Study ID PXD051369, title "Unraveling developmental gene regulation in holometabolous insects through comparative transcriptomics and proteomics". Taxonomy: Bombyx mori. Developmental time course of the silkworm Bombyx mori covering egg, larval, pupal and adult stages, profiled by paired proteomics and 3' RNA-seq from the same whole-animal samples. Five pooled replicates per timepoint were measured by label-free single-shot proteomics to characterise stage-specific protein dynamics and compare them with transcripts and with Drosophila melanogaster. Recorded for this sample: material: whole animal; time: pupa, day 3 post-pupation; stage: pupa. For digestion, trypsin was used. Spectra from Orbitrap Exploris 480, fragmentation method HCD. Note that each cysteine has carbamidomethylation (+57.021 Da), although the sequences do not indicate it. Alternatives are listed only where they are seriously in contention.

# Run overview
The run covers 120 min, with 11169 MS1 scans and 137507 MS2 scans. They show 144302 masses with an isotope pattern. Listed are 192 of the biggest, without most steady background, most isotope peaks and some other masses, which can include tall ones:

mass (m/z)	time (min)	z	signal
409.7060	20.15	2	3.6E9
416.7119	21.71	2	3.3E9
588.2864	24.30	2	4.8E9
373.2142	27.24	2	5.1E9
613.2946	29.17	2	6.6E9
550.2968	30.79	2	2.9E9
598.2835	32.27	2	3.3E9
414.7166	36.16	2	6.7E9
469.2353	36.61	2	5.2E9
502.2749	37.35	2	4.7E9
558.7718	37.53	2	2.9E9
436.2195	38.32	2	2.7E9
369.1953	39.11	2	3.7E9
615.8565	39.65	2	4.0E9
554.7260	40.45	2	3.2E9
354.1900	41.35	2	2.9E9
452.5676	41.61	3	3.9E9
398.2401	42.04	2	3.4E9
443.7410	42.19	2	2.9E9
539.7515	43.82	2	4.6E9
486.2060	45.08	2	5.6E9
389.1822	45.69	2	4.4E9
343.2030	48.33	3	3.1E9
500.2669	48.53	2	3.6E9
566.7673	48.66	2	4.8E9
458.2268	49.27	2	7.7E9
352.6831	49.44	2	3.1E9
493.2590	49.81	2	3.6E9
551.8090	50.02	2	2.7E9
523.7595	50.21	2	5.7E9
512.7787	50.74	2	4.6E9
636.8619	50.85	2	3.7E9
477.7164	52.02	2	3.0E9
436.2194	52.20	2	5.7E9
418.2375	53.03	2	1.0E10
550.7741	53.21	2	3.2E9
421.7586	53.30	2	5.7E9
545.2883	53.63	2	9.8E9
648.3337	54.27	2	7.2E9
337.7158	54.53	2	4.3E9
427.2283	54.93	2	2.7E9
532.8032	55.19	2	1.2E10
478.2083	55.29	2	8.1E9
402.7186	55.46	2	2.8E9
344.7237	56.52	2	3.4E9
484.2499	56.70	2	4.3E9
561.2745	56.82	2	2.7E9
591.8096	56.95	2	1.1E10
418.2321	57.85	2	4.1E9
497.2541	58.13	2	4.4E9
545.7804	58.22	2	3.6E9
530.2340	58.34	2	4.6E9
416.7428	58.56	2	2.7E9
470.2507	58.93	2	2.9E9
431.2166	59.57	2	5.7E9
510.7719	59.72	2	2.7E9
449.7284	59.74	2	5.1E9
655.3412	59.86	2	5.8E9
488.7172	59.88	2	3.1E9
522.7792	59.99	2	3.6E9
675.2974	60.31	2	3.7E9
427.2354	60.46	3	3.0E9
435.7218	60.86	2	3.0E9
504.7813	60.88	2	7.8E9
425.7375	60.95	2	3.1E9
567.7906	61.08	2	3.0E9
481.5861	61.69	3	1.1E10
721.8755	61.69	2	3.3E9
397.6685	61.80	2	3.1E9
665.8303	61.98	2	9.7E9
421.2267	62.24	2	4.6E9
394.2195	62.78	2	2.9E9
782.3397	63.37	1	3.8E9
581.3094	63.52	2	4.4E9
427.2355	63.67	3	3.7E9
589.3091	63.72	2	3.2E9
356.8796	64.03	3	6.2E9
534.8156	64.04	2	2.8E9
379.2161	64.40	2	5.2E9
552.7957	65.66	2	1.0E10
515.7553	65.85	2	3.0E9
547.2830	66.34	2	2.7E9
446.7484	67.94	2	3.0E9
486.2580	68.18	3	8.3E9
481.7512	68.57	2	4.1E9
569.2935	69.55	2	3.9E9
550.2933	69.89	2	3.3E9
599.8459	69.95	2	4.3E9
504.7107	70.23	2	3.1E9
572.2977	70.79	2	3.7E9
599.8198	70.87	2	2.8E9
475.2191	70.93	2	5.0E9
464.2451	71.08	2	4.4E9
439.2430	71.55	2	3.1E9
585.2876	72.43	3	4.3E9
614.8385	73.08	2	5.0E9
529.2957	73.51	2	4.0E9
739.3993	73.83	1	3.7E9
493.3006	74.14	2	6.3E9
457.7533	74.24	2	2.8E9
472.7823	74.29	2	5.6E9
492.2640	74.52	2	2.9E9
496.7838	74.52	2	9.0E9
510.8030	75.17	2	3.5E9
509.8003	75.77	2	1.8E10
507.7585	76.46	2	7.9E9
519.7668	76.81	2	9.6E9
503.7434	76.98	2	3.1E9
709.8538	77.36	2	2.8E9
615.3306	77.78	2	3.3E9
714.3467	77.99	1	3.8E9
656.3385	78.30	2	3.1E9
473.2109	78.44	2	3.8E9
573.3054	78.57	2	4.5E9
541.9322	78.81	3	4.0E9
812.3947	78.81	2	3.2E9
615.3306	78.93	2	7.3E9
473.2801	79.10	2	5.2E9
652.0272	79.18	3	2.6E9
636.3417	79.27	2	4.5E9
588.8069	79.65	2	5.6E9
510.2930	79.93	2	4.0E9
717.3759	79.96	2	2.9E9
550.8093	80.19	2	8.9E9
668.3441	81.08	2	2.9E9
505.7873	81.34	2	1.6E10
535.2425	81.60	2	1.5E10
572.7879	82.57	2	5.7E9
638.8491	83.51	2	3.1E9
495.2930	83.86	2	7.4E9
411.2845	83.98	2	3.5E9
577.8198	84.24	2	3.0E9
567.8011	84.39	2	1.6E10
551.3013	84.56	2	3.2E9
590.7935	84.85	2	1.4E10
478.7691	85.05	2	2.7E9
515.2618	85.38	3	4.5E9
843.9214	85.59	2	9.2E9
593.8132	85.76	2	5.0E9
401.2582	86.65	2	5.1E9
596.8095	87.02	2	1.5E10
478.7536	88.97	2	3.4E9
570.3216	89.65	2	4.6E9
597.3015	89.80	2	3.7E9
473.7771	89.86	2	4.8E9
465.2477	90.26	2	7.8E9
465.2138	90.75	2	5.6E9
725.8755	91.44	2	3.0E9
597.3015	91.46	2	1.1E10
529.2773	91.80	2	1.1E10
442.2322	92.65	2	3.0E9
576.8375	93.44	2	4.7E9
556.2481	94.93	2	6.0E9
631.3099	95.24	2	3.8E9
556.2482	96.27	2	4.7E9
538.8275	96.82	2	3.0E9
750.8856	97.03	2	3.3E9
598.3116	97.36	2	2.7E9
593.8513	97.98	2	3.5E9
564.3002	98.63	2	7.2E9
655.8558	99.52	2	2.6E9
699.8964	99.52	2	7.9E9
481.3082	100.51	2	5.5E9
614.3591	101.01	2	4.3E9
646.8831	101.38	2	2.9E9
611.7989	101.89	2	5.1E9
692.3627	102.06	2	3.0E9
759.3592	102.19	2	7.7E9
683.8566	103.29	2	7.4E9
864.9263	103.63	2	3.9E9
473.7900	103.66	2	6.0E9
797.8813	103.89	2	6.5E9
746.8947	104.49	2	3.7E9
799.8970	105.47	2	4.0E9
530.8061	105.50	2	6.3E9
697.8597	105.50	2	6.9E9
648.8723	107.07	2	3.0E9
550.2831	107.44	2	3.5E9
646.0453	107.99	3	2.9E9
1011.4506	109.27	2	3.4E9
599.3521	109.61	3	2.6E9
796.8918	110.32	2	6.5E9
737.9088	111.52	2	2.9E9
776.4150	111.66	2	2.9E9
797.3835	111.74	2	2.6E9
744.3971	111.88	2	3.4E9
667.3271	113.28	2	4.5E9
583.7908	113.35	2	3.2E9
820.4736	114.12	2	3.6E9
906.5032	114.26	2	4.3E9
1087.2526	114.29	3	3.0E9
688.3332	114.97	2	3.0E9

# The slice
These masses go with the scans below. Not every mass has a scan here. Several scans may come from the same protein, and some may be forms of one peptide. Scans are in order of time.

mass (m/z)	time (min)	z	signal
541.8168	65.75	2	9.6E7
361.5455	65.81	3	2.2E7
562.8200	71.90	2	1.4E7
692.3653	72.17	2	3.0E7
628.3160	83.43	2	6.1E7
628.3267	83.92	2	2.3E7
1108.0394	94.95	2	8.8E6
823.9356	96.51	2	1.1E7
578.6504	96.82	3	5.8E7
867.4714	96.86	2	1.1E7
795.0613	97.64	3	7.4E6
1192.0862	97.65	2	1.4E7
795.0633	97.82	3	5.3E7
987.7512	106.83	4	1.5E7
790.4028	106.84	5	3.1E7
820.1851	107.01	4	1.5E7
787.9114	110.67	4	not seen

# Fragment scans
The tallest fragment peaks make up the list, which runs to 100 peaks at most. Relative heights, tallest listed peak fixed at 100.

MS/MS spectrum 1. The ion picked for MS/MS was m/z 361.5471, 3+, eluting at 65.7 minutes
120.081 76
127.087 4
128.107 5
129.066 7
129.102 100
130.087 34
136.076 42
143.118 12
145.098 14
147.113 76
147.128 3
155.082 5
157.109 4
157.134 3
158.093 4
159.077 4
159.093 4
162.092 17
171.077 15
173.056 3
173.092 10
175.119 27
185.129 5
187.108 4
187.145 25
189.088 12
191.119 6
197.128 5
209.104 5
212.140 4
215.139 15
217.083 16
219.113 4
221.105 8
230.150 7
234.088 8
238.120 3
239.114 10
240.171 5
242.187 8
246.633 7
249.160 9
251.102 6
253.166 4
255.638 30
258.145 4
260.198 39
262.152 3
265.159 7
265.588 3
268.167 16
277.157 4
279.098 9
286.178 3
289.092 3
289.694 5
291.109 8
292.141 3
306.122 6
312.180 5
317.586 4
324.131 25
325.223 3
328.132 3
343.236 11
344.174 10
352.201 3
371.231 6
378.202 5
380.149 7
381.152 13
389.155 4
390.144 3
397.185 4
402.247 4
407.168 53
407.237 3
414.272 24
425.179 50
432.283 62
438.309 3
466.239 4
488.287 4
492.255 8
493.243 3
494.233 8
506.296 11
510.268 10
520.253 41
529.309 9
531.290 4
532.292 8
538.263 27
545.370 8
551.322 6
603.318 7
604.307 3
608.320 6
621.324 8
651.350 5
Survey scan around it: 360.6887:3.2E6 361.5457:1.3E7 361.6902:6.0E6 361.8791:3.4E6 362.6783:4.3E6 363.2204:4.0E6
What each peak is: {"y1": 147.113, "y2": 260.198, "y4": 432.283, "y5": 545.370, "b3": 324.131, "b4": 425.179, "b5": 538.263, "b6": 651.350, "y1-H2O": 129.102, "y1-NH3": 130.087, "y2-H2O": 242.187, "y3-H2O": 343.236, "y4-H2O": 414.272, "b3-H2O": 306.122, "b4-H2O": 407.168, "b5-H2O": 520.253, "a2": 159.077, "a4": 397.185, "a5": 510.268, "internal-IAT-H2O": 268.167, "internal-IAT": 286.178, "internal-HTL": 352.201}
Potential peptides:
1. DAHTLIATLK | firm
From: thioredoxin-disulfide reductase (NADPH) (A0A8R2LXT5)

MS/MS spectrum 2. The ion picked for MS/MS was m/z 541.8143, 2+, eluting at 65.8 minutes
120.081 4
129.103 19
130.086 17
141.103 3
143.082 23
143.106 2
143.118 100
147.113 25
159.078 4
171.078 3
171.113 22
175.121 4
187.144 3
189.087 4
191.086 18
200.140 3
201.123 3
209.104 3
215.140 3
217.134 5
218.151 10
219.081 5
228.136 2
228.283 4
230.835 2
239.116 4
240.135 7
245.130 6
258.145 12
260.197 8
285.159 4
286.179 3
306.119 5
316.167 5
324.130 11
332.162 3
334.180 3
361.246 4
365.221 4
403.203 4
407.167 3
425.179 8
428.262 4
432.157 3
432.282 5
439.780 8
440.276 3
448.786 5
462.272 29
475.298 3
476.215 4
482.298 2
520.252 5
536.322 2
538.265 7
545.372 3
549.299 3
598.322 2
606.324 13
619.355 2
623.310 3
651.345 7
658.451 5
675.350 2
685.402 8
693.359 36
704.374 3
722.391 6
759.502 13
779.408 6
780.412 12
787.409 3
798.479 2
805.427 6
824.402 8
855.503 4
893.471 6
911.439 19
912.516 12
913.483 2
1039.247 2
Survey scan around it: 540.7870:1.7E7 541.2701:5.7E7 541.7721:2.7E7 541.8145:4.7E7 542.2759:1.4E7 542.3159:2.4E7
Same neutral mass as scan 1, at another charge and at about the same time. The peaks in common include that scan's b3, b4, b5, b6, y1, y2, y4 and y5.
What each peak is: {"y1": 147.113, "y2": 260.197, "y3": 361.246, "y4": 432.282, "y5": 545.372, "y6": 658.451, "y7": 759.502, "y8++": 448.786, "b3": 324.130, "b4": 425.179, "b5": 538.265, "b6": 651.345, "b7": 722.391, "y1-H2O": 129.103, "y1-NH3": 130.086, "y8-H2O++": 439.780, "y8-NH3++": 440.276, "y9-H2O++": 475.298, "b3-H2O": 306.119, "b4-H2O": 407.167, "b5-H2O": 520.252, "b7-H2O": 704.374, "b8-H2O": 805.427, "a2": 159.078, "internal-IAT": 286.179}
Potential peptides:
1. DAHTLIATLK | firm
From: thioredoxin-disulfide reductase (NADPH) (A0A8R2LXT5)

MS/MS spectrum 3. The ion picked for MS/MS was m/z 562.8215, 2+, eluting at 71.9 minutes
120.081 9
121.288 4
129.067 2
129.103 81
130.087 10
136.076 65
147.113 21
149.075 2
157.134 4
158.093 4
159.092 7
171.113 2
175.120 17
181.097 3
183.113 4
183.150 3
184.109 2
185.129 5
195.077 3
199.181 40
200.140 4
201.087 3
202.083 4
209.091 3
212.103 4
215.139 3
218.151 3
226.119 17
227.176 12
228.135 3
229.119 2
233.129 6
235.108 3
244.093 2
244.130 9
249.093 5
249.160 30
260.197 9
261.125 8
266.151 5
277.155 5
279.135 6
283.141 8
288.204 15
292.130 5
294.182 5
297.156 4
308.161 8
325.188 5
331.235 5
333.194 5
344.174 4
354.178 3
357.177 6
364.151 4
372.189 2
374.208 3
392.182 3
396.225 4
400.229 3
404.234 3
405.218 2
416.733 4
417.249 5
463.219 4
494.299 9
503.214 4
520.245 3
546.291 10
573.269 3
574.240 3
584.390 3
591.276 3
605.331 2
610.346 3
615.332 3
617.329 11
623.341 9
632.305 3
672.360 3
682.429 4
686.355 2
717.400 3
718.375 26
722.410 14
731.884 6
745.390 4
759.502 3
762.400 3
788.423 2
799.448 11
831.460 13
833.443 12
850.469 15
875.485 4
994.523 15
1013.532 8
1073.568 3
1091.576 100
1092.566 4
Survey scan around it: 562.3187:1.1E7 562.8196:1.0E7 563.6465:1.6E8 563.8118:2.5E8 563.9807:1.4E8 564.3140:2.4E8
What each peak is: {"y1": 147.113, "y2": 260.197, "y3": 331.235, "y4": 494.299, "y5": 623.341, "y1-H2O": 129.103, "y1-NH3": 130.087, "y5-H2O": 605.331, "y8-NH3": 994.523, "immonium Y": 136.076}
Potential peptides:
1. IKM[Oxidation]LEYALK | tentative

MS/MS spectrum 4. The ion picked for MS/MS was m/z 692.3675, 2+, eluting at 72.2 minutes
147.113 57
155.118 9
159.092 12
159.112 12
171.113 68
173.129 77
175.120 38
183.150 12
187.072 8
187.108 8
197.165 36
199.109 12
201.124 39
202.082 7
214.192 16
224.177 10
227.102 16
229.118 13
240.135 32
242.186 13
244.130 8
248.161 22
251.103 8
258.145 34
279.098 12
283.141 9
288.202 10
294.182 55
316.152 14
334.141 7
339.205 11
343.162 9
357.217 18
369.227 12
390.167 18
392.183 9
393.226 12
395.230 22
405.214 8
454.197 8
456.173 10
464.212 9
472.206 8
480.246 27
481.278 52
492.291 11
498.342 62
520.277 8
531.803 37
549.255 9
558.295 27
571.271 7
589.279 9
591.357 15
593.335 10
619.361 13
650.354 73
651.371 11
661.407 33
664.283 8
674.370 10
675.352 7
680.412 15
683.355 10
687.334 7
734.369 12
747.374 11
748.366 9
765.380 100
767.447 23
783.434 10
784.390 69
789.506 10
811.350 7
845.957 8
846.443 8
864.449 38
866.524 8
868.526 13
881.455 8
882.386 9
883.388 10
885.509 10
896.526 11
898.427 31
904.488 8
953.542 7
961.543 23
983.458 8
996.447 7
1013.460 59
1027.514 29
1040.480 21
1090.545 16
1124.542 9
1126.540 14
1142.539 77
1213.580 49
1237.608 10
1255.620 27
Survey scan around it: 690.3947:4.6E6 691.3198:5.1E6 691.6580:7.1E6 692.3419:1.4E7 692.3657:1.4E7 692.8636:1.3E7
What each peak is: {"y1": 147.113, "y2": 294.182, "y4": 480.246, "y5": 593.335, "y6": 650.354, "y7": 765.380, "y8": 864.449, "y9": 1027.514, "y10": 1142.539, "y11": 1255.620, "b2": 242.186, "b3": 357.217, "b4": 520.277, "b6": 734.369, "b8": 904.488, "b10": 1090.545, "b11": 1237.608, "y3-H2O": 405.214, "y7-H2O": 747.374, "y8-H2O": 846.443, "y10-H2O": 1124.542, "b2-H2O": 224.177, "b3-H2O": 339.205, "a2": 214.192, "parent-H2O++": 683.355, "internal-GEF": 334.141, "internal-N[Deamidated]GLG": 343.162, "internal-IDY": 392.183}
Potential peptides:
1. KIDYVN[Deamidated]GLGEFK | good
From: thioredoxin-disulfide reductase (NADPH) (A0A8R2LXT5)

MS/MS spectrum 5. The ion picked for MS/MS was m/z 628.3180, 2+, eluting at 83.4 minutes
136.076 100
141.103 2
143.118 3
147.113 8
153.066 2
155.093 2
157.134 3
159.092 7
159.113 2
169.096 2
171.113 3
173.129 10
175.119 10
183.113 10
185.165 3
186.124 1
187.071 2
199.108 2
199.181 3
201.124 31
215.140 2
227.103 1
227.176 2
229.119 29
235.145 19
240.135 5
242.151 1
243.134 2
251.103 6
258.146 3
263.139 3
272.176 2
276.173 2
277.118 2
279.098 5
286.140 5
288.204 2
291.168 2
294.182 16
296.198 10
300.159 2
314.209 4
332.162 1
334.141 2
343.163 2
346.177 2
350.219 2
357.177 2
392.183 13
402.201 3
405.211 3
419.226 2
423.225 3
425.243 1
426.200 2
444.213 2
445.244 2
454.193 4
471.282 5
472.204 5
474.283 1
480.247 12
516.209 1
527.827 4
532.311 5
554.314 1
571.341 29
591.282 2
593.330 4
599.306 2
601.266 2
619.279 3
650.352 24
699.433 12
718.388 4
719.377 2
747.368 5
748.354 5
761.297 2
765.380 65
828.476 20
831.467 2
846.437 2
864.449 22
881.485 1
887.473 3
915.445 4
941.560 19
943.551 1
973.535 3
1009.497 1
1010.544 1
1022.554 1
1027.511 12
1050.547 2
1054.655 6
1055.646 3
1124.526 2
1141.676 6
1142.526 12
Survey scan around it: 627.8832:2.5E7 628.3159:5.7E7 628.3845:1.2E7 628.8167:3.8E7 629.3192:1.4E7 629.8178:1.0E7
Against scan 4, the neutral mass is about 128.10 Da lighter. Shared peaks include that scan's y1, y2, y4, y5, y6, y7, y8 and y9. Moved by the same mass: scan 4's b3 to 229.119 (b2 here), b4 to 392.183 (b3 here).
What each peak is: {"y1": 147.113, "y2": 294.182, "y3": 423.225, "y4": 480.247, "y5": 593.330, "y6": 650.352, "y7": 765.380, "y8": 864.449, "y9": 1027.511, "b2": 229.119, "b3": 392.183, "y2-H2O": 276.173, "y3-H2O": 405.211, "y7-H2O": 747.368, "y7-NH3": 748.354, "y8-H2O": 846.437, "y9-H2O": 1009.497, "y10-H2O": 1124.526, "a2": 201.124, "internal-GL-CO": 143.118, "internal-GL": 171.113, "internal-GE": 187.071, "internal-YV-CO": 235.145, "internal-DY-CO": 251.103, "internal-YV": 263.139, "internal-EF": 277.118, "internal-DY": 279.098, "internal-N[Deamidated]GL": 286.140, "internal-LGE": 300.159, "internal-GEF": 334.141, "internal-N[Deamidated]GLG": 343.163, "internal-GLGE": 357.177, "immonium Y": 136.076}
Potential peptides:
1. IDYVN[Deamidated]GLGEFK | firm
From: thioredoxin-disulfide reductase (NADPH) (A0A8R2LXT5)

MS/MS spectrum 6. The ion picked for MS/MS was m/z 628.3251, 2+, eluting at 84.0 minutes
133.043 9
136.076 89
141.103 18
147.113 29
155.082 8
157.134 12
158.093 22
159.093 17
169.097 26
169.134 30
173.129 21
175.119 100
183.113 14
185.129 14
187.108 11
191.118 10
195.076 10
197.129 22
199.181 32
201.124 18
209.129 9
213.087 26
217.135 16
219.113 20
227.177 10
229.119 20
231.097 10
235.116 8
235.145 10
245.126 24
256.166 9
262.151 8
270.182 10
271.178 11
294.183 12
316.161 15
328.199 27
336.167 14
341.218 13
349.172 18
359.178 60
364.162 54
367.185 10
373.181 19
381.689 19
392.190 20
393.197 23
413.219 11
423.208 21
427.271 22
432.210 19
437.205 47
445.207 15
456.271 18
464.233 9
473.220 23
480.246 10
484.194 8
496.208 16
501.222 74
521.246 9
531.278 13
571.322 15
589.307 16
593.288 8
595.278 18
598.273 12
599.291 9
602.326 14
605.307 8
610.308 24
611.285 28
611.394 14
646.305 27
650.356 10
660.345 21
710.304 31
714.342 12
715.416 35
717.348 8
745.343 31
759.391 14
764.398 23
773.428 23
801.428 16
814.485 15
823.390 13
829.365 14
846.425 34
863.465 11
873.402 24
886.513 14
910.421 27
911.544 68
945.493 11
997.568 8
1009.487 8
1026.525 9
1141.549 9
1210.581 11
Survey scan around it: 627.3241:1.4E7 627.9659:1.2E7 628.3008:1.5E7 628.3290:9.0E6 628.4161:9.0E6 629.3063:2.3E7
What each peak is: {"y1": 147.113, "y2": 294.183, "y4": 480.246, "y6": 650.356, "y7": 764.398, "y8": 863.465, "y9": 1026.525, "y10": 1141.549, "b2": 229.119, "a2": 201.124, "immonium Y": 136.076}
Potential peptides:
1. IDYVNGLGEFK selected as M+1 | good
From: thioredoxin-disulfide reductase (NADPH) (A0A8R2LXT5)

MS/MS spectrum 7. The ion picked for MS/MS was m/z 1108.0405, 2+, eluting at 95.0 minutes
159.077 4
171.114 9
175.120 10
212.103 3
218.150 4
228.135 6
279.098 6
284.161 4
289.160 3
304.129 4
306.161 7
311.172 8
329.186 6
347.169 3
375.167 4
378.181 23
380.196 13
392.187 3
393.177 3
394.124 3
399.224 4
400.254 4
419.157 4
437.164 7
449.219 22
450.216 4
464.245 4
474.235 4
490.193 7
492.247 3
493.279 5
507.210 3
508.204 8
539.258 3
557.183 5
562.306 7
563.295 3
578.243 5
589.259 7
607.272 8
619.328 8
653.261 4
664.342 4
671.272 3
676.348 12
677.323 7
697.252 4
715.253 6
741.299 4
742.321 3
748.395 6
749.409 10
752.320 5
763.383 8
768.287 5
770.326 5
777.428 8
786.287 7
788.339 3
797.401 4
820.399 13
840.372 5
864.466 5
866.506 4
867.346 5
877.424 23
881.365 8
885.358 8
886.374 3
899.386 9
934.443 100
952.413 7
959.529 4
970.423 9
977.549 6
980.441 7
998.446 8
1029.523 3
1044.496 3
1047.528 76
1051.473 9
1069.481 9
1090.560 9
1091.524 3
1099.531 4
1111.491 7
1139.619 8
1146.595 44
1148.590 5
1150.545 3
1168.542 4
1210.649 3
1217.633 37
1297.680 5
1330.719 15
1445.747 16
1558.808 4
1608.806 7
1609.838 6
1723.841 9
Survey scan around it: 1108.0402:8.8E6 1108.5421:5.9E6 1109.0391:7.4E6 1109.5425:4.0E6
What each peak is: {"y2": 218.150, "y3": 378.181, "y4": 449.219, "y5": 562.306, "y6": 619.328, "y7": 676.348, "y8": 763.383, "y9": 820.399, "y10": 877.424, "y11": 934.443, "y12": 1047.528, "y13": 1146.595, "y14": 1217.633, "y15": 1330.719, "y16": 1445.747, "y17": 1608.806, "y18": 1723.841, "b2": 171.114, "b3": 228.135, "b4": 329.186, "b5": 492.247, "b6": 607.272, "b7": 770.326, "b8": 885.358, "b9": 998.446, "b10": 1069.481, "b11": 1168.542, "y12-H2O": 1029.523, "b4-H2O": 311.172, "b5-H2O": 474.235, "b6-H2O": 589.259, "b7-H2O": 752.320, "b8-H2O": 867.346, "b9-H2O": 980.441, "b10-H2O": 1051.473, "b11-H2O": 1150.545, "parent-NH3++": 1099.531, "internal-GT": 159.077, "internal-YD": 279.098, "internal-AGTY": 393.177, "internal-DYD": 394.124, "internal-DLAV": 399.224, "internal-DYDL": 507.210}
Potential peptides:
1. VAGTYDYDLAVIGGGSGGLACAK | firm
From: thioredoxin-disulfide reductase (NADPH) (A0A8R2LXT5)

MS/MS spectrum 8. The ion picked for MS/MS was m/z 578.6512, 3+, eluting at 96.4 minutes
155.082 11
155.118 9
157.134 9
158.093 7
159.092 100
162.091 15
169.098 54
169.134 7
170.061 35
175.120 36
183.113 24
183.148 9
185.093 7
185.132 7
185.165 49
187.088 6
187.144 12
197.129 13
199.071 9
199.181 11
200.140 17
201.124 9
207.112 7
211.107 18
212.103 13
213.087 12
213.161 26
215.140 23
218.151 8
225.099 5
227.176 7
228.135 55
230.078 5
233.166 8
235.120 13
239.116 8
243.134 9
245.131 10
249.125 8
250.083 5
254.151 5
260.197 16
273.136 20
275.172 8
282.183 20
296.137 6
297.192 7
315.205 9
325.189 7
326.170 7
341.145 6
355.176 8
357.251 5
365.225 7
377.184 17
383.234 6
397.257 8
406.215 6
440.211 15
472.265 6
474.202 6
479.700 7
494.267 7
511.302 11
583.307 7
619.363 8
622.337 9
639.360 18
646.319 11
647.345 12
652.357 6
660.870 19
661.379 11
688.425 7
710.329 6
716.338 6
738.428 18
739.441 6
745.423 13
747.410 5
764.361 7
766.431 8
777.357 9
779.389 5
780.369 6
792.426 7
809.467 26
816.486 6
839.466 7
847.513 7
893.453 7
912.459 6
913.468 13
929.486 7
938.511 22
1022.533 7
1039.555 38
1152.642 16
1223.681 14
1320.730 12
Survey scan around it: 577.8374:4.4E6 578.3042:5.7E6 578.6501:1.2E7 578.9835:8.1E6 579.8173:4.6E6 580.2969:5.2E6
What each peak is: {"y2": 260.197, "y3": 397.257, "y4": 511.302, "y5": 639.360, "y6": 738.428, "y7": 809.467, "y8": 938.511, "y9": 1039.555, "y10": 1152.642, "y11": 1223.681, "y12": 1320.730, "y12++": 660.870, "b2": 228.135, "y5-NH3": 622.337, "y9-NH3": 1022.533, "y12-NH3++": 652.357, "b2-NH3": 211.107, "a2": 200.140, "internal-PAL": 282.183, "internal-WPA": 355.176, "internal-PALTEA": 583.307, "immonium W": 159.092}
Potential peptides:
1. INWPALTEAVQNHIK | firm
From: thioredoxin-disulfide reductase (NADPH) (A0A8R2LXT5)

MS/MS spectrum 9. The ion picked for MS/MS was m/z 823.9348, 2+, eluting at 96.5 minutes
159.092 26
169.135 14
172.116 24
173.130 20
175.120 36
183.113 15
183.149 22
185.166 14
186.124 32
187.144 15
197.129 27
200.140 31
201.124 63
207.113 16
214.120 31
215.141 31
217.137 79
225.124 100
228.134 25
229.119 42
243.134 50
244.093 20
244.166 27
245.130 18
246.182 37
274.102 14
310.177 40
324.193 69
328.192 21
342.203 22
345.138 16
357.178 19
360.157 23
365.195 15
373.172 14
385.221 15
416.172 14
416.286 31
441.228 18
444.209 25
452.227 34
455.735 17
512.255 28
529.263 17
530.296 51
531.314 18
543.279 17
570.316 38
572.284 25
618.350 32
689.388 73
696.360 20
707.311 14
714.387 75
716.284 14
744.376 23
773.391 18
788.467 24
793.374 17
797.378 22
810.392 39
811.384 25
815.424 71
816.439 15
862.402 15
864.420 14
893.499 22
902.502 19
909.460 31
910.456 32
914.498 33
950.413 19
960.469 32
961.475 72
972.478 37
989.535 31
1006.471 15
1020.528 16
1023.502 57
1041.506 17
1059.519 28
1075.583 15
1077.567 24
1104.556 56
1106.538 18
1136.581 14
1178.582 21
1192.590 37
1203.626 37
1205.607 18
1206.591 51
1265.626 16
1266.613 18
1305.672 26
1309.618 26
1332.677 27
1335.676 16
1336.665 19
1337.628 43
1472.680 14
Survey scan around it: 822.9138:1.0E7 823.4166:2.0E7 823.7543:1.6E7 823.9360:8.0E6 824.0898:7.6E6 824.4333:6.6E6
What each peak is: {"y5": 530.296, "y7": 714.387, "y8": 815.424, "y9": 914.498, "y10": 1077.567, "y11": 1192.590, "y12": 1305.672, "b2": 243.134, "b3": 342.203, "b5": 570.316, "b2-H2O": 225.124, "b3-H2O": 324.193, "a2": 215.141}
Potential peptides:
1. [Acetyl]-VTVLDYVTPSPQGTK | fair
From: thioredoxin-disulfide reductase (NADPH) (A0A8R2LXT5), if the peptide is right

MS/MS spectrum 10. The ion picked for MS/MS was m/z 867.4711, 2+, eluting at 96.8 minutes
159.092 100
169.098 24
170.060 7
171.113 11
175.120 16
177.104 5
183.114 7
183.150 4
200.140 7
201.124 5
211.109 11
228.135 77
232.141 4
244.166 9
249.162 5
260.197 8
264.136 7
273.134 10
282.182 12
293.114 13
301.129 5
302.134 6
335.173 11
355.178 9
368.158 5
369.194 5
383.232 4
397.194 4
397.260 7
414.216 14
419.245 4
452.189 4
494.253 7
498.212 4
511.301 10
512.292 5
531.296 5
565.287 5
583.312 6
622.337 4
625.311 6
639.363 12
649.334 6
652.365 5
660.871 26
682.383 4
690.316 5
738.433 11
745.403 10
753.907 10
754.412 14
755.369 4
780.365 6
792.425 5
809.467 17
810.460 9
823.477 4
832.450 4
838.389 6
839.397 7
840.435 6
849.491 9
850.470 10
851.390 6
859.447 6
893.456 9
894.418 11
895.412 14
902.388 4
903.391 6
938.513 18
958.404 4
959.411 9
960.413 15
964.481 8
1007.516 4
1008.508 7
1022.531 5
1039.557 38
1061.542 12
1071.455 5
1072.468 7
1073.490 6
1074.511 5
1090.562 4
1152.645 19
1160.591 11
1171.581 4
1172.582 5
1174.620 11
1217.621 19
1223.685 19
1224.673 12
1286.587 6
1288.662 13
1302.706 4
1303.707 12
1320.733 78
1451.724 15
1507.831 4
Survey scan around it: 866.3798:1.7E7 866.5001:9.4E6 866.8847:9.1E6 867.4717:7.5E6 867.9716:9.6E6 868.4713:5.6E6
The same neutral mass as scan 8, at another charge and at about the same time. Recurring here: that scan's y6, y7, y8, y9, y10, y11, y12 and y12++.
What each peak is: {"y2": 260.197, "y3": 397.260, "y4": 511.301, "y5": 639.363, "y6": 738.433, "y7": 809.467, "y8": 938.513, "y9": 1039.557, "y10": 1152.645, "y11": 1223.685, "y12": 1320.733, "y12++": 660.871, "y13++": 753.907, "b2": 228.135, "b3": 414.216, "y5-NH3": 622.337, "y9-NH3": 1022.531, "y12-H2O": 1302.706, "y12-NH3": 1303.707, "y12-NH3++": 652.365, "y13-NH3++": 745.403, "b2-NH3": 211.109, "b3-NH3": 397.194, "b5-NH3": 565.287, "a2": 200.140, "internal-PA": 169.098, "internal-AV": 171.113, "internal-NW-CO": 273.134, "internal-PAL": 282.182, "internal-NW": 301.129, "internal-TEA": 302.134, "internal-WPA": 355.178, "internal-PALT": 383.232, "internal-PALTEA": 583.312, "immonium W": 159.092, "y13++ 13C": 754.412}
Potential peptides:
1. INWPALTEAVQNHIK | firm
From: thioredoxin-disulfide reductase (NADPH) (A0A8R2LXT5)

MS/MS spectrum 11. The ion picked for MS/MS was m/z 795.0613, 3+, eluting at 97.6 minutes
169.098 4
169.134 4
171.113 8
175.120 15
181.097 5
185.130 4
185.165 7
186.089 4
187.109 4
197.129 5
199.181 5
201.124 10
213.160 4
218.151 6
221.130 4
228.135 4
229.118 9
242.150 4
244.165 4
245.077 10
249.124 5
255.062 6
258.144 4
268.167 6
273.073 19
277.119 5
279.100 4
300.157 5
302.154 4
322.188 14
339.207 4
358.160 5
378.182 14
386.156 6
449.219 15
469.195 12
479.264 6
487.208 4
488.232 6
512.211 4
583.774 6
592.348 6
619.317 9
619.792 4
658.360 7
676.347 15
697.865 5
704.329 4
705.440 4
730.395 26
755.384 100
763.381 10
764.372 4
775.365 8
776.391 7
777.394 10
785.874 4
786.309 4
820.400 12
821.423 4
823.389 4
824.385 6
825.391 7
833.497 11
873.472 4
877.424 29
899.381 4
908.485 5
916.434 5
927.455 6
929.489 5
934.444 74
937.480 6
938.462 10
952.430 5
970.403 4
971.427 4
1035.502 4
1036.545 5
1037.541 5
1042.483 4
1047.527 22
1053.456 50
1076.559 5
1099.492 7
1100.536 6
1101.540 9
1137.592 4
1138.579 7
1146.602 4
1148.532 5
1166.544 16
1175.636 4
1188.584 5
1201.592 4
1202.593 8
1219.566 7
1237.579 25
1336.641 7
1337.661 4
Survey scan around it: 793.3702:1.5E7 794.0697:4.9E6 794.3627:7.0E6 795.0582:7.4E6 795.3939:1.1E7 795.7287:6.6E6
Compared with scan 7, this peptide measures about 168.10 Da heavier. Shared peaks include scan 7's y4, y7, y8, y9, y10, y11, y12 and y13. Shifted by that mass: scan 7's b2 to 339.207 (b4 here), b6 to 775.365 (b8 here), b8 to 1053.456 (b10 here), b9 to 1166.544 (b11 here), b10 to 1237.579 (b12 here).
What each peak is: {"y2": 218.151, "y3": 378.182, "y4": 449.219, "y7": 676.347, "y8": 763.381, "y9": 820.400, "y10": 877.424, "y11": 934.444, "y12": 1047.527, "y13": 1146.602, "b2": 169.098, "b3": 268.167, "b4": 339.207, "b8": 775.365, "b10": 1053.456, "b11": 1166.544, "b12": 1237.579, "b13": 1336.641, "y2-NH3": 201.124, "y11-H2O": 916.434, "b6-H2O": 479.264, "b11-H2O": 1148.532, "b12-H2O": 1219.566, "internal-VAG": 228.135, "internal-GLA": 242.150, "internal-DLA": 300.157}
Potential peptides:
1. APVAGTYDYDLAVIGGGSGGLACAK | firm
From: thioredoxin-disulfide reductase (NADPH) (A0A8R2LXT5)

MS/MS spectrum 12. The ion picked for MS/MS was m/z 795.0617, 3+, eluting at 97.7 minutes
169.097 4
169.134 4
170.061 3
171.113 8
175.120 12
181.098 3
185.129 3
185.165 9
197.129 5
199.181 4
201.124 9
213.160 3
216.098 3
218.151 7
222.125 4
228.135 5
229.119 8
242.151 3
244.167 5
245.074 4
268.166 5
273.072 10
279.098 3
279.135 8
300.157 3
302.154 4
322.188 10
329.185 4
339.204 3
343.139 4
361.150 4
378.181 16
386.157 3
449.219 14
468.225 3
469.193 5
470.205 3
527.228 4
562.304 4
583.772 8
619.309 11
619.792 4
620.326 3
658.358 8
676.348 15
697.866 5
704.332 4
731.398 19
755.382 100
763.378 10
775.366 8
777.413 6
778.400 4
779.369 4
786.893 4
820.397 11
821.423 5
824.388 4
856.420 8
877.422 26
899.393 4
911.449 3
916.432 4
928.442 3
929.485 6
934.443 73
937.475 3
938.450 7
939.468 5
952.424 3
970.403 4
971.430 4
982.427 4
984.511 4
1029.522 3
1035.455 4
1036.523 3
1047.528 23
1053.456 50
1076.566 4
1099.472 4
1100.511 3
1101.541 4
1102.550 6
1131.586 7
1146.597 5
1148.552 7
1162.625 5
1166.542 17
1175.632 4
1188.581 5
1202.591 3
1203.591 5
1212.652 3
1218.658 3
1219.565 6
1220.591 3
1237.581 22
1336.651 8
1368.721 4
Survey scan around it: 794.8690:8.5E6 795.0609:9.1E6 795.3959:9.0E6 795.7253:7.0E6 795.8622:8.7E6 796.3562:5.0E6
Same precursor as scan 11 and at about the same time. The peaks in common include that scan's y4, y7, y8, y9, y10, y11, y12 and y13.
What each peak is: {"y2": 218.151, "y3": 378.181, "y4": 449.219, "y5": 562.304, "y7": 676.348, "y8": 763.378, "y9": 820.397, "y10": 877.422, "y11": 934.443, "y12": 1047.528, "y13": 1146.597, "b2": 169.097, "b3": 268.166, "b4": 339.204, "b8": 775.366, "b10": 1053.456, "b11": 1166.542, "b12": 1237.581, "b13": 1336.651, "y2-NH3": 201.124, "y11-H2O": 916.432, "y12-H2O": 1029.522, "b10-H2O": 1035.455, "b12-H2O": 1219.565, "internal-PV-CO": 169.134, "internal-VA": 171.113, "internal-LA": 185.129, "internal-VI-CO": 185.165, "internal-PV": 197.129, "internal-VI": 213.160, "internal-VAG": 228.135, "internal-DL": 229.119, "internal-GLA": 242.151, "internal-YD": 279.098, "internal-DLA": 300.157, "internal-VAGT": 329.185}
Potential peptides:
1. APVAGTYDYDLAVIGGGSGGLACAK | firm
From: thioredoxin-disulfide reductase (NADPH) (A0A8R2LXT5)

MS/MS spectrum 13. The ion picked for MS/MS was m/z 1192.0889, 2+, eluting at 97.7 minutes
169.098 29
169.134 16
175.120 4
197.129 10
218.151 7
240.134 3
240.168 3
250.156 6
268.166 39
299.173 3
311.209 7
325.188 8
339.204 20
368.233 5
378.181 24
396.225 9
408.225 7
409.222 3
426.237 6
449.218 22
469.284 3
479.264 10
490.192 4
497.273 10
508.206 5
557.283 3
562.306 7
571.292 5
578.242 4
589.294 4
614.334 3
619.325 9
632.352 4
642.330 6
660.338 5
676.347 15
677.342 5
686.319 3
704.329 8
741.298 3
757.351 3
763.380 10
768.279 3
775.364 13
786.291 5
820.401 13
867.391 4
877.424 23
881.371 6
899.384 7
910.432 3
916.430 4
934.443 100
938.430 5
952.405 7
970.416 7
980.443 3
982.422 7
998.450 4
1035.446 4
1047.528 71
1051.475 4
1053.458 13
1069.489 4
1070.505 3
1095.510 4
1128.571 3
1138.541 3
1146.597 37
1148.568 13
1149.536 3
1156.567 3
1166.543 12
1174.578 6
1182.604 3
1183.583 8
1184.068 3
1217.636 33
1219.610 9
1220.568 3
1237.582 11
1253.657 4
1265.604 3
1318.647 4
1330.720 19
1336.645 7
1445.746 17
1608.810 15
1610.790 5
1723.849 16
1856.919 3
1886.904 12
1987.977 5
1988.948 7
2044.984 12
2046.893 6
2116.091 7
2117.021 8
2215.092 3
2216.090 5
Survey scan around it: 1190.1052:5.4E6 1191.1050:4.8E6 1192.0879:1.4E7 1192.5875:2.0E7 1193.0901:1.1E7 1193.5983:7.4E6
Same neutral mass as scan 12, at another charge and at about the same time. Shared peaks include scan 12's y5, y7, y8, y9, y10, y11, y12 and y13.
What each peak is: {"y2": 218.151, "y3": 378.181, "y4": 449.218, "y5": 562.306, "y6": 619.325, "y7": 676.347, "y8": 763.380, "y9": 820.401, "y10": 877.424, "y11": 934.443, "y12": 1047.528, "y13": 1146.597, "y14": 1217.636, "y15": 1330.720, "y16": 1445.746, "y17": 1608.810, "y18": 1723.849, "y19": 1886.904, "y21": 2044.984, "y23": 2215.092, "y24++": 1156.567, "b2": 169.098, "b3": 268.166, "b4": 339.204, "b5": 396.225, "b6": 497.273, "b7": 660.338, "b8": 775.364, "b9": 938.430, "b10": 1053.458, "b11": 1166.543, "b12": 1237.582, "b13": 1336.645, "y11-H2O": 916.430, "b3-H2O": 250.156, "b6-H2O": 479.264, "b7-H2O": 642.330, "b8-H2O": 757.351, "b10-H2O": 1035.446, "b13-H2O": 1318.647, "a4": 311.209, "a5": 368.233, "a9": 910.432, "a11": 1138.541, "parent-NH3++": 1183.583, "internal-PV-CO": 169.134, "internal-PV": 197.129, "internal-GGLA": 299.173, "internal-PVAG": 325.188, "internal-PVAGT": 426.237, "y23 13C": 2216.090}
Potential peptides:
1. APVAGTYDYDLAVIGGGSGGLACAK | firm
From: thioredoxin-disulfide reductase (NADPH) (A0A8R2LXT5)

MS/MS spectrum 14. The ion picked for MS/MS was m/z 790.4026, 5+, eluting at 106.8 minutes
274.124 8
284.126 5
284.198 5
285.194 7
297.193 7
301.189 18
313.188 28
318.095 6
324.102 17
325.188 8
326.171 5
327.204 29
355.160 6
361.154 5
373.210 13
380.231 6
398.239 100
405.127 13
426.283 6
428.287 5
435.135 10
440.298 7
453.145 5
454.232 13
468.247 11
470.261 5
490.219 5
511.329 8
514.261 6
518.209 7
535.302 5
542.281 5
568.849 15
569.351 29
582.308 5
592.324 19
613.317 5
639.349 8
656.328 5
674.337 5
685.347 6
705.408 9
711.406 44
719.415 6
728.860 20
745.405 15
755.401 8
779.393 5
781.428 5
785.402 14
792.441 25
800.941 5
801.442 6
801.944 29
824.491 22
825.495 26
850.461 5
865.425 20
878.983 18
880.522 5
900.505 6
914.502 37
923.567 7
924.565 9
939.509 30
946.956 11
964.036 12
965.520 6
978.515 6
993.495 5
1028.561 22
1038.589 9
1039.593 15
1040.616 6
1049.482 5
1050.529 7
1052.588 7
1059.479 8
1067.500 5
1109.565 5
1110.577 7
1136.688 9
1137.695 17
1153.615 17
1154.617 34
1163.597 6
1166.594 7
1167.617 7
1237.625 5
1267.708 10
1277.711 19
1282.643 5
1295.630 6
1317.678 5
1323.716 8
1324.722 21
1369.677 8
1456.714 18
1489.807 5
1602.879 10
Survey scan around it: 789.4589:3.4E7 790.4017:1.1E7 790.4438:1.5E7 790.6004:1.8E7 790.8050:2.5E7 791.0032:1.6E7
What each peak is: {"y3": 301.189, "y4": 398.239, "y5": 535.302, "y6": 592.324, "y7": 705.408, "y8": 792.441, "y9": 939.509, "y9++": 470.261, "y10": 1052.588, "y11": 1167.617, "y12": 1282.643, "y13": 1369.677, "y13++": 685.347, "y14": 1456.714, "y14++": 728.860, "y15++": 785.402, "y16++": 865.425, "y17++": 946.956, "b3": 327.204, "b4": 440.298, "b5": 511.329, "b12": 1277.711, "b14": 1489.807, "b14++": 745.405, "b15": 1602.879, "b15++": 801.944, "b16++": 850.461, "b17++": 878.983, "b18++": 914.502, "b19++": 964.036, "b20++": 1028.561, "y4-H2O": 380.231, "b23-H2O++": 1237.625, "internal-CI": 274.124, "internal-VIA": 284.198, "internal-SDD": 318.095, "internal-YC": 324.102, "internal-PGAV": 325.188, "internal-PDI": 326.171, "internal-CIS": 361.154, "internal-SSDD": 405.127, "internal-EYC-H2O": 435.135, "internal-EYC": 453.145, "internal-PGAVE": 454.232}
Potential peptides:
1. NIVIAVGGRPHYPDIPGAVEYCISSDDIFSLGHPPGK | firm
From: thioredoxin-disulfide reductase (NADPH) (A0A8R2LXT5)

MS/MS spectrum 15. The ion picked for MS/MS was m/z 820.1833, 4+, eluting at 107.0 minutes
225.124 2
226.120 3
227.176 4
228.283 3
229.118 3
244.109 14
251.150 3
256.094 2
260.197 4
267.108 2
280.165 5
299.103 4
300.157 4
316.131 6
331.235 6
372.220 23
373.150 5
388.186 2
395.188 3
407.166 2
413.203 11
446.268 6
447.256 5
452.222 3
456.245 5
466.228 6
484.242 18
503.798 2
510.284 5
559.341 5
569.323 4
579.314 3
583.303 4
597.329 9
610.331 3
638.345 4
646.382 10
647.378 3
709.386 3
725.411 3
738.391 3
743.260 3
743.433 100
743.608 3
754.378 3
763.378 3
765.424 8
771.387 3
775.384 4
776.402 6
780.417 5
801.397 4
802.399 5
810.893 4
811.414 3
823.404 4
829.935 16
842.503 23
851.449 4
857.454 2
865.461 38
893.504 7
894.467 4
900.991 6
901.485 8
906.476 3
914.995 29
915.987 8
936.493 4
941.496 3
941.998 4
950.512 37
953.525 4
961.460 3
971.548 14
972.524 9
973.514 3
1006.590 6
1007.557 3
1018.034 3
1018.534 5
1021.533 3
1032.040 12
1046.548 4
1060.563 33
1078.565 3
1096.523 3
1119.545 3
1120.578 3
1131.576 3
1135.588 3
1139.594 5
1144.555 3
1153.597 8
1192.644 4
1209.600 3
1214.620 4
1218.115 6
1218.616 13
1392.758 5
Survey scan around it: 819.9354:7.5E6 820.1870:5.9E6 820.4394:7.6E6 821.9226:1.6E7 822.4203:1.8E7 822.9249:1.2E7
What each peak is: {"y2": 260.197, "y3": 331.235, "y4": 446.268, "y5": 559.341, "y6": 646.382, "y7": 743.433, "y7++": 372.220, "y8": 842.503, "y9": 971.548, "y10++": 579.314, "b4": 510.284, "b5": 638.345, "b6": 709.386, "b7": 780.417, "b8": 893.504, "b8++": 447.256, "b9": 1006.590, "b9++": 503.798, "b11": 1192.644, "b13": 1392.758, "b14++": 765.424, "b15++": 829.935, "b16++": 865.461, "b17++": 914.995, "b17+++": 610.331, "b18++": 950.512, "b19++": 1032.040, "b20++": 1060.563, "b21++": 1153.597, "b22++": 1218.115, "y7-H2O": 725.411, "y9-H2O": 953.525, "y10-H2O": 1139.594, "b17-NH3++": 906.476, "b18-H2O++": 941.496, "b18-NH3++": 941.998, "b22-NH3++": 1209.600, "internal-LL": 227.176, "internal-EV": 229.118, "internal-GW": 244.109, "internal-IH": 251.150, "internal-HE": 267.108, "internal-LGE": 300.157, "internal-WE": 316.131, "internal-GWE": 373.150, "internal-EVPS": 413.203, "internal-PSLDA": 484.242, "internal-PSLDAI": 597.329, "b22++ 13C": 1218.616}
Potential peptides:
1. KLMHQAALLGESIHEAVAYGWEVPSLDAIK selected as M+1 | firm
From: thioredoxin-disulfide reductase (NADPH) (A0A8R2LXT5)

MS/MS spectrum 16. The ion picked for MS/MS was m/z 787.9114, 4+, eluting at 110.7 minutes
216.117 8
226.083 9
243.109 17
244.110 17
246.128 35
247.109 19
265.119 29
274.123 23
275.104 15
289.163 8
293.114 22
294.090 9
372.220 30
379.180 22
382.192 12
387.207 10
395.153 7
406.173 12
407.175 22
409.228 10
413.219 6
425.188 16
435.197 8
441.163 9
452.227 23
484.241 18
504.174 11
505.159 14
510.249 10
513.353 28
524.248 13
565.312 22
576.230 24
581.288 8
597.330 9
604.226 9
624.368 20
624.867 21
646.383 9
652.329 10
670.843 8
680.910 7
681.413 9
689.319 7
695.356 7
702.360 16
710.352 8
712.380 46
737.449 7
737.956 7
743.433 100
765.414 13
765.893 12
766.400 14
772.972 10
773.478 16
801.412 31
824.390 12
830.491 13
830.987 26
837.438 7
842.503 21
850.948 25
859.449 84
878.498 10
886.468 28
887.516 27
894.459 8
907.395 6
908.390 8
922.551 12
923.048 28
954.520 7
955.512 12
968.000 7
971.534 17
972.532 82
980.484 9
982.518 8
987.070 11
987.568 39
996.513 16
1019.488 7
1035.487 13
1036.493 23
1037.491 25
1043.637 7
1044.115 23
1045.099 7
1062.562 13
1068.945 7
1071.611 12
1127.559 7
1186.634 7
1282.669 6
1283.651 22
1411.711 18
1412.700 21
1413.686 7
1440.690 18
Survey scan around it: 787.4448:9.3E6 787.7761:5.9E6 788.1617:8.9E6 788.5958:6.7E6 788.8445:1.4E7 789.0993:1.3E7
What each peak is: {"y6": 646.383, "y7": 743.433, "y7++": 372.220, "y8": 842.503, "y9": 971.534, "b3": 382.192, "b4": 510.249, "b5": 581.288, "b6": 652.329, "b7": 765.414, "b8": 878.498, "b14++": 765.893, "b15++": 801.412, "b16++": 850.948, "b17++": 886.468, "b18++": 968.000, "b19++": 996.513, "y9-NH3": 954.520, "y21-NH3++": 1127.559, "internal-YGW": 407.175, "internal-PSLDA": 484.241, "internal-PSLDAI": 597.330, "b14++ 13C": 766.400}
Potential peptides:
1. LMHQAALLGESIHEAVAYGWEVPSLDAIK | firm
From: thioredoxin-disulfide reductase (NADPH) (A0A8R2LXT5)

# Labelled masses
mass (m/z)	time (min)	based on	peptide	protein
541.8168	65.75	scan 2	DAHTLIATLK	thioredoxin-disulfide reductase (NADPH) (A0A8R2LXT5)
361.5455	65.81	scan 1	DAHTLIATLK	thioredoxin-disulfide reductase (NADPH) (A0A8R2LXT5)
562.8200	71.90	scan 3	IKM[Oxidation]LEYALK (only a guess)	-
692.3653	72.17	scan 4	KIDYVN[Deamidated]GLGEFK	thioredoxin-disulfide reductase (NADPH) (A0A8R2LXT5)
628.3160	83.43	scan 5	IDYVN[Deamidated]GLGEFK	thioredoxin-disulfide reductase (NADPH) (A0A8R2LXT5)
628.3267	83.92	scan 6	IDYVNGLGEFK selected as M+1	thioredoxin-disulfide reductase (NADPH) (A0A8R2LXT5)
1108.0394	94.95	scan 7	VAGTYDYDLAVIGGGSGGLACAK	thioredoxin-disulfide reductase (NADPH) (A0A8R2LXT5)
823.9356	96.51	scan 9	[Acetyl]-VTVLDYVTPSPQGTK (uncertain)	thioredoxin-disulfide reductase (NADPH) (A0A8R2LXT5), if the peptide is right
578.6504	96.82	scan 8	INWPALTEAVQNHIK	thioredoxin-disulfide reductase (NADPH) (A0A8R2LXT5)
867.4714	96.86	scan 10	INWPALTEAVQNHIK	thioredoxin-disulfide reductase (NADPH) (A0A8R2LXT5)
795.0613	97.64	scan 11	APVAGTYDYDLAVIGGGSGGLACAK	thioredoxin-disulfide reductase (NADPH) (A0A8R2LXT5)
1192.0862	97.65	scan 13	APVAGTYDYDLAVIGGGSGGLACAK	thioredoxin-disulfide reductase (NADPH) (A0A8R2LXT5)
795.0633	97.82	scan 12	APVAGTYDYDLAVIGGGSGGLACAK	thioredoxin-disulfide reductase (NADPH) (A0A8R2LXT5)
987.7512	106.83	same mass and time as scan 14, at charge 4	NIVIAVGGRPHYPDIPGAVEYCISSDDIFSLGHPPGK	thioredoxin-disulfide reductase (NADPH) (A0A8R2LXT5)
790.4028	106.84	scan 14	NIVIAVGGRPHYPDIPGAVEYCISSDDIFSLGHPPGK	thioredoxin-disulfide reductase (NADPH) (A0A8R2LXT5)
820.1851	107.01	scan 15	KLMHQAALLGESIHEAVAYGWEVPSLDAIK selected as M+1	thioredoxin-disulfide reductase (NADPH) (A0A8R2LXT5)
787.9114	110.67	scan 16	LMHQAALLGESIHEAVAYGWEVPSLDAIK	thioredoxin-disulfide reductase (NADPH) (A0A8R2LXT5)

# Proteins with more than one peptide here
- Scans 1, 2, 4, 5, 6, 7, 8, 10, 11, 12, 13, 14, 15 and 16: 9 peptides of thioredoxin-disulfide reductase (NADPH) (A0A8R2LXT5). These scans cover residues 2-26, 65-109, 123-144 and 155-191 of its 494 residues. Scan 9 may belong here too.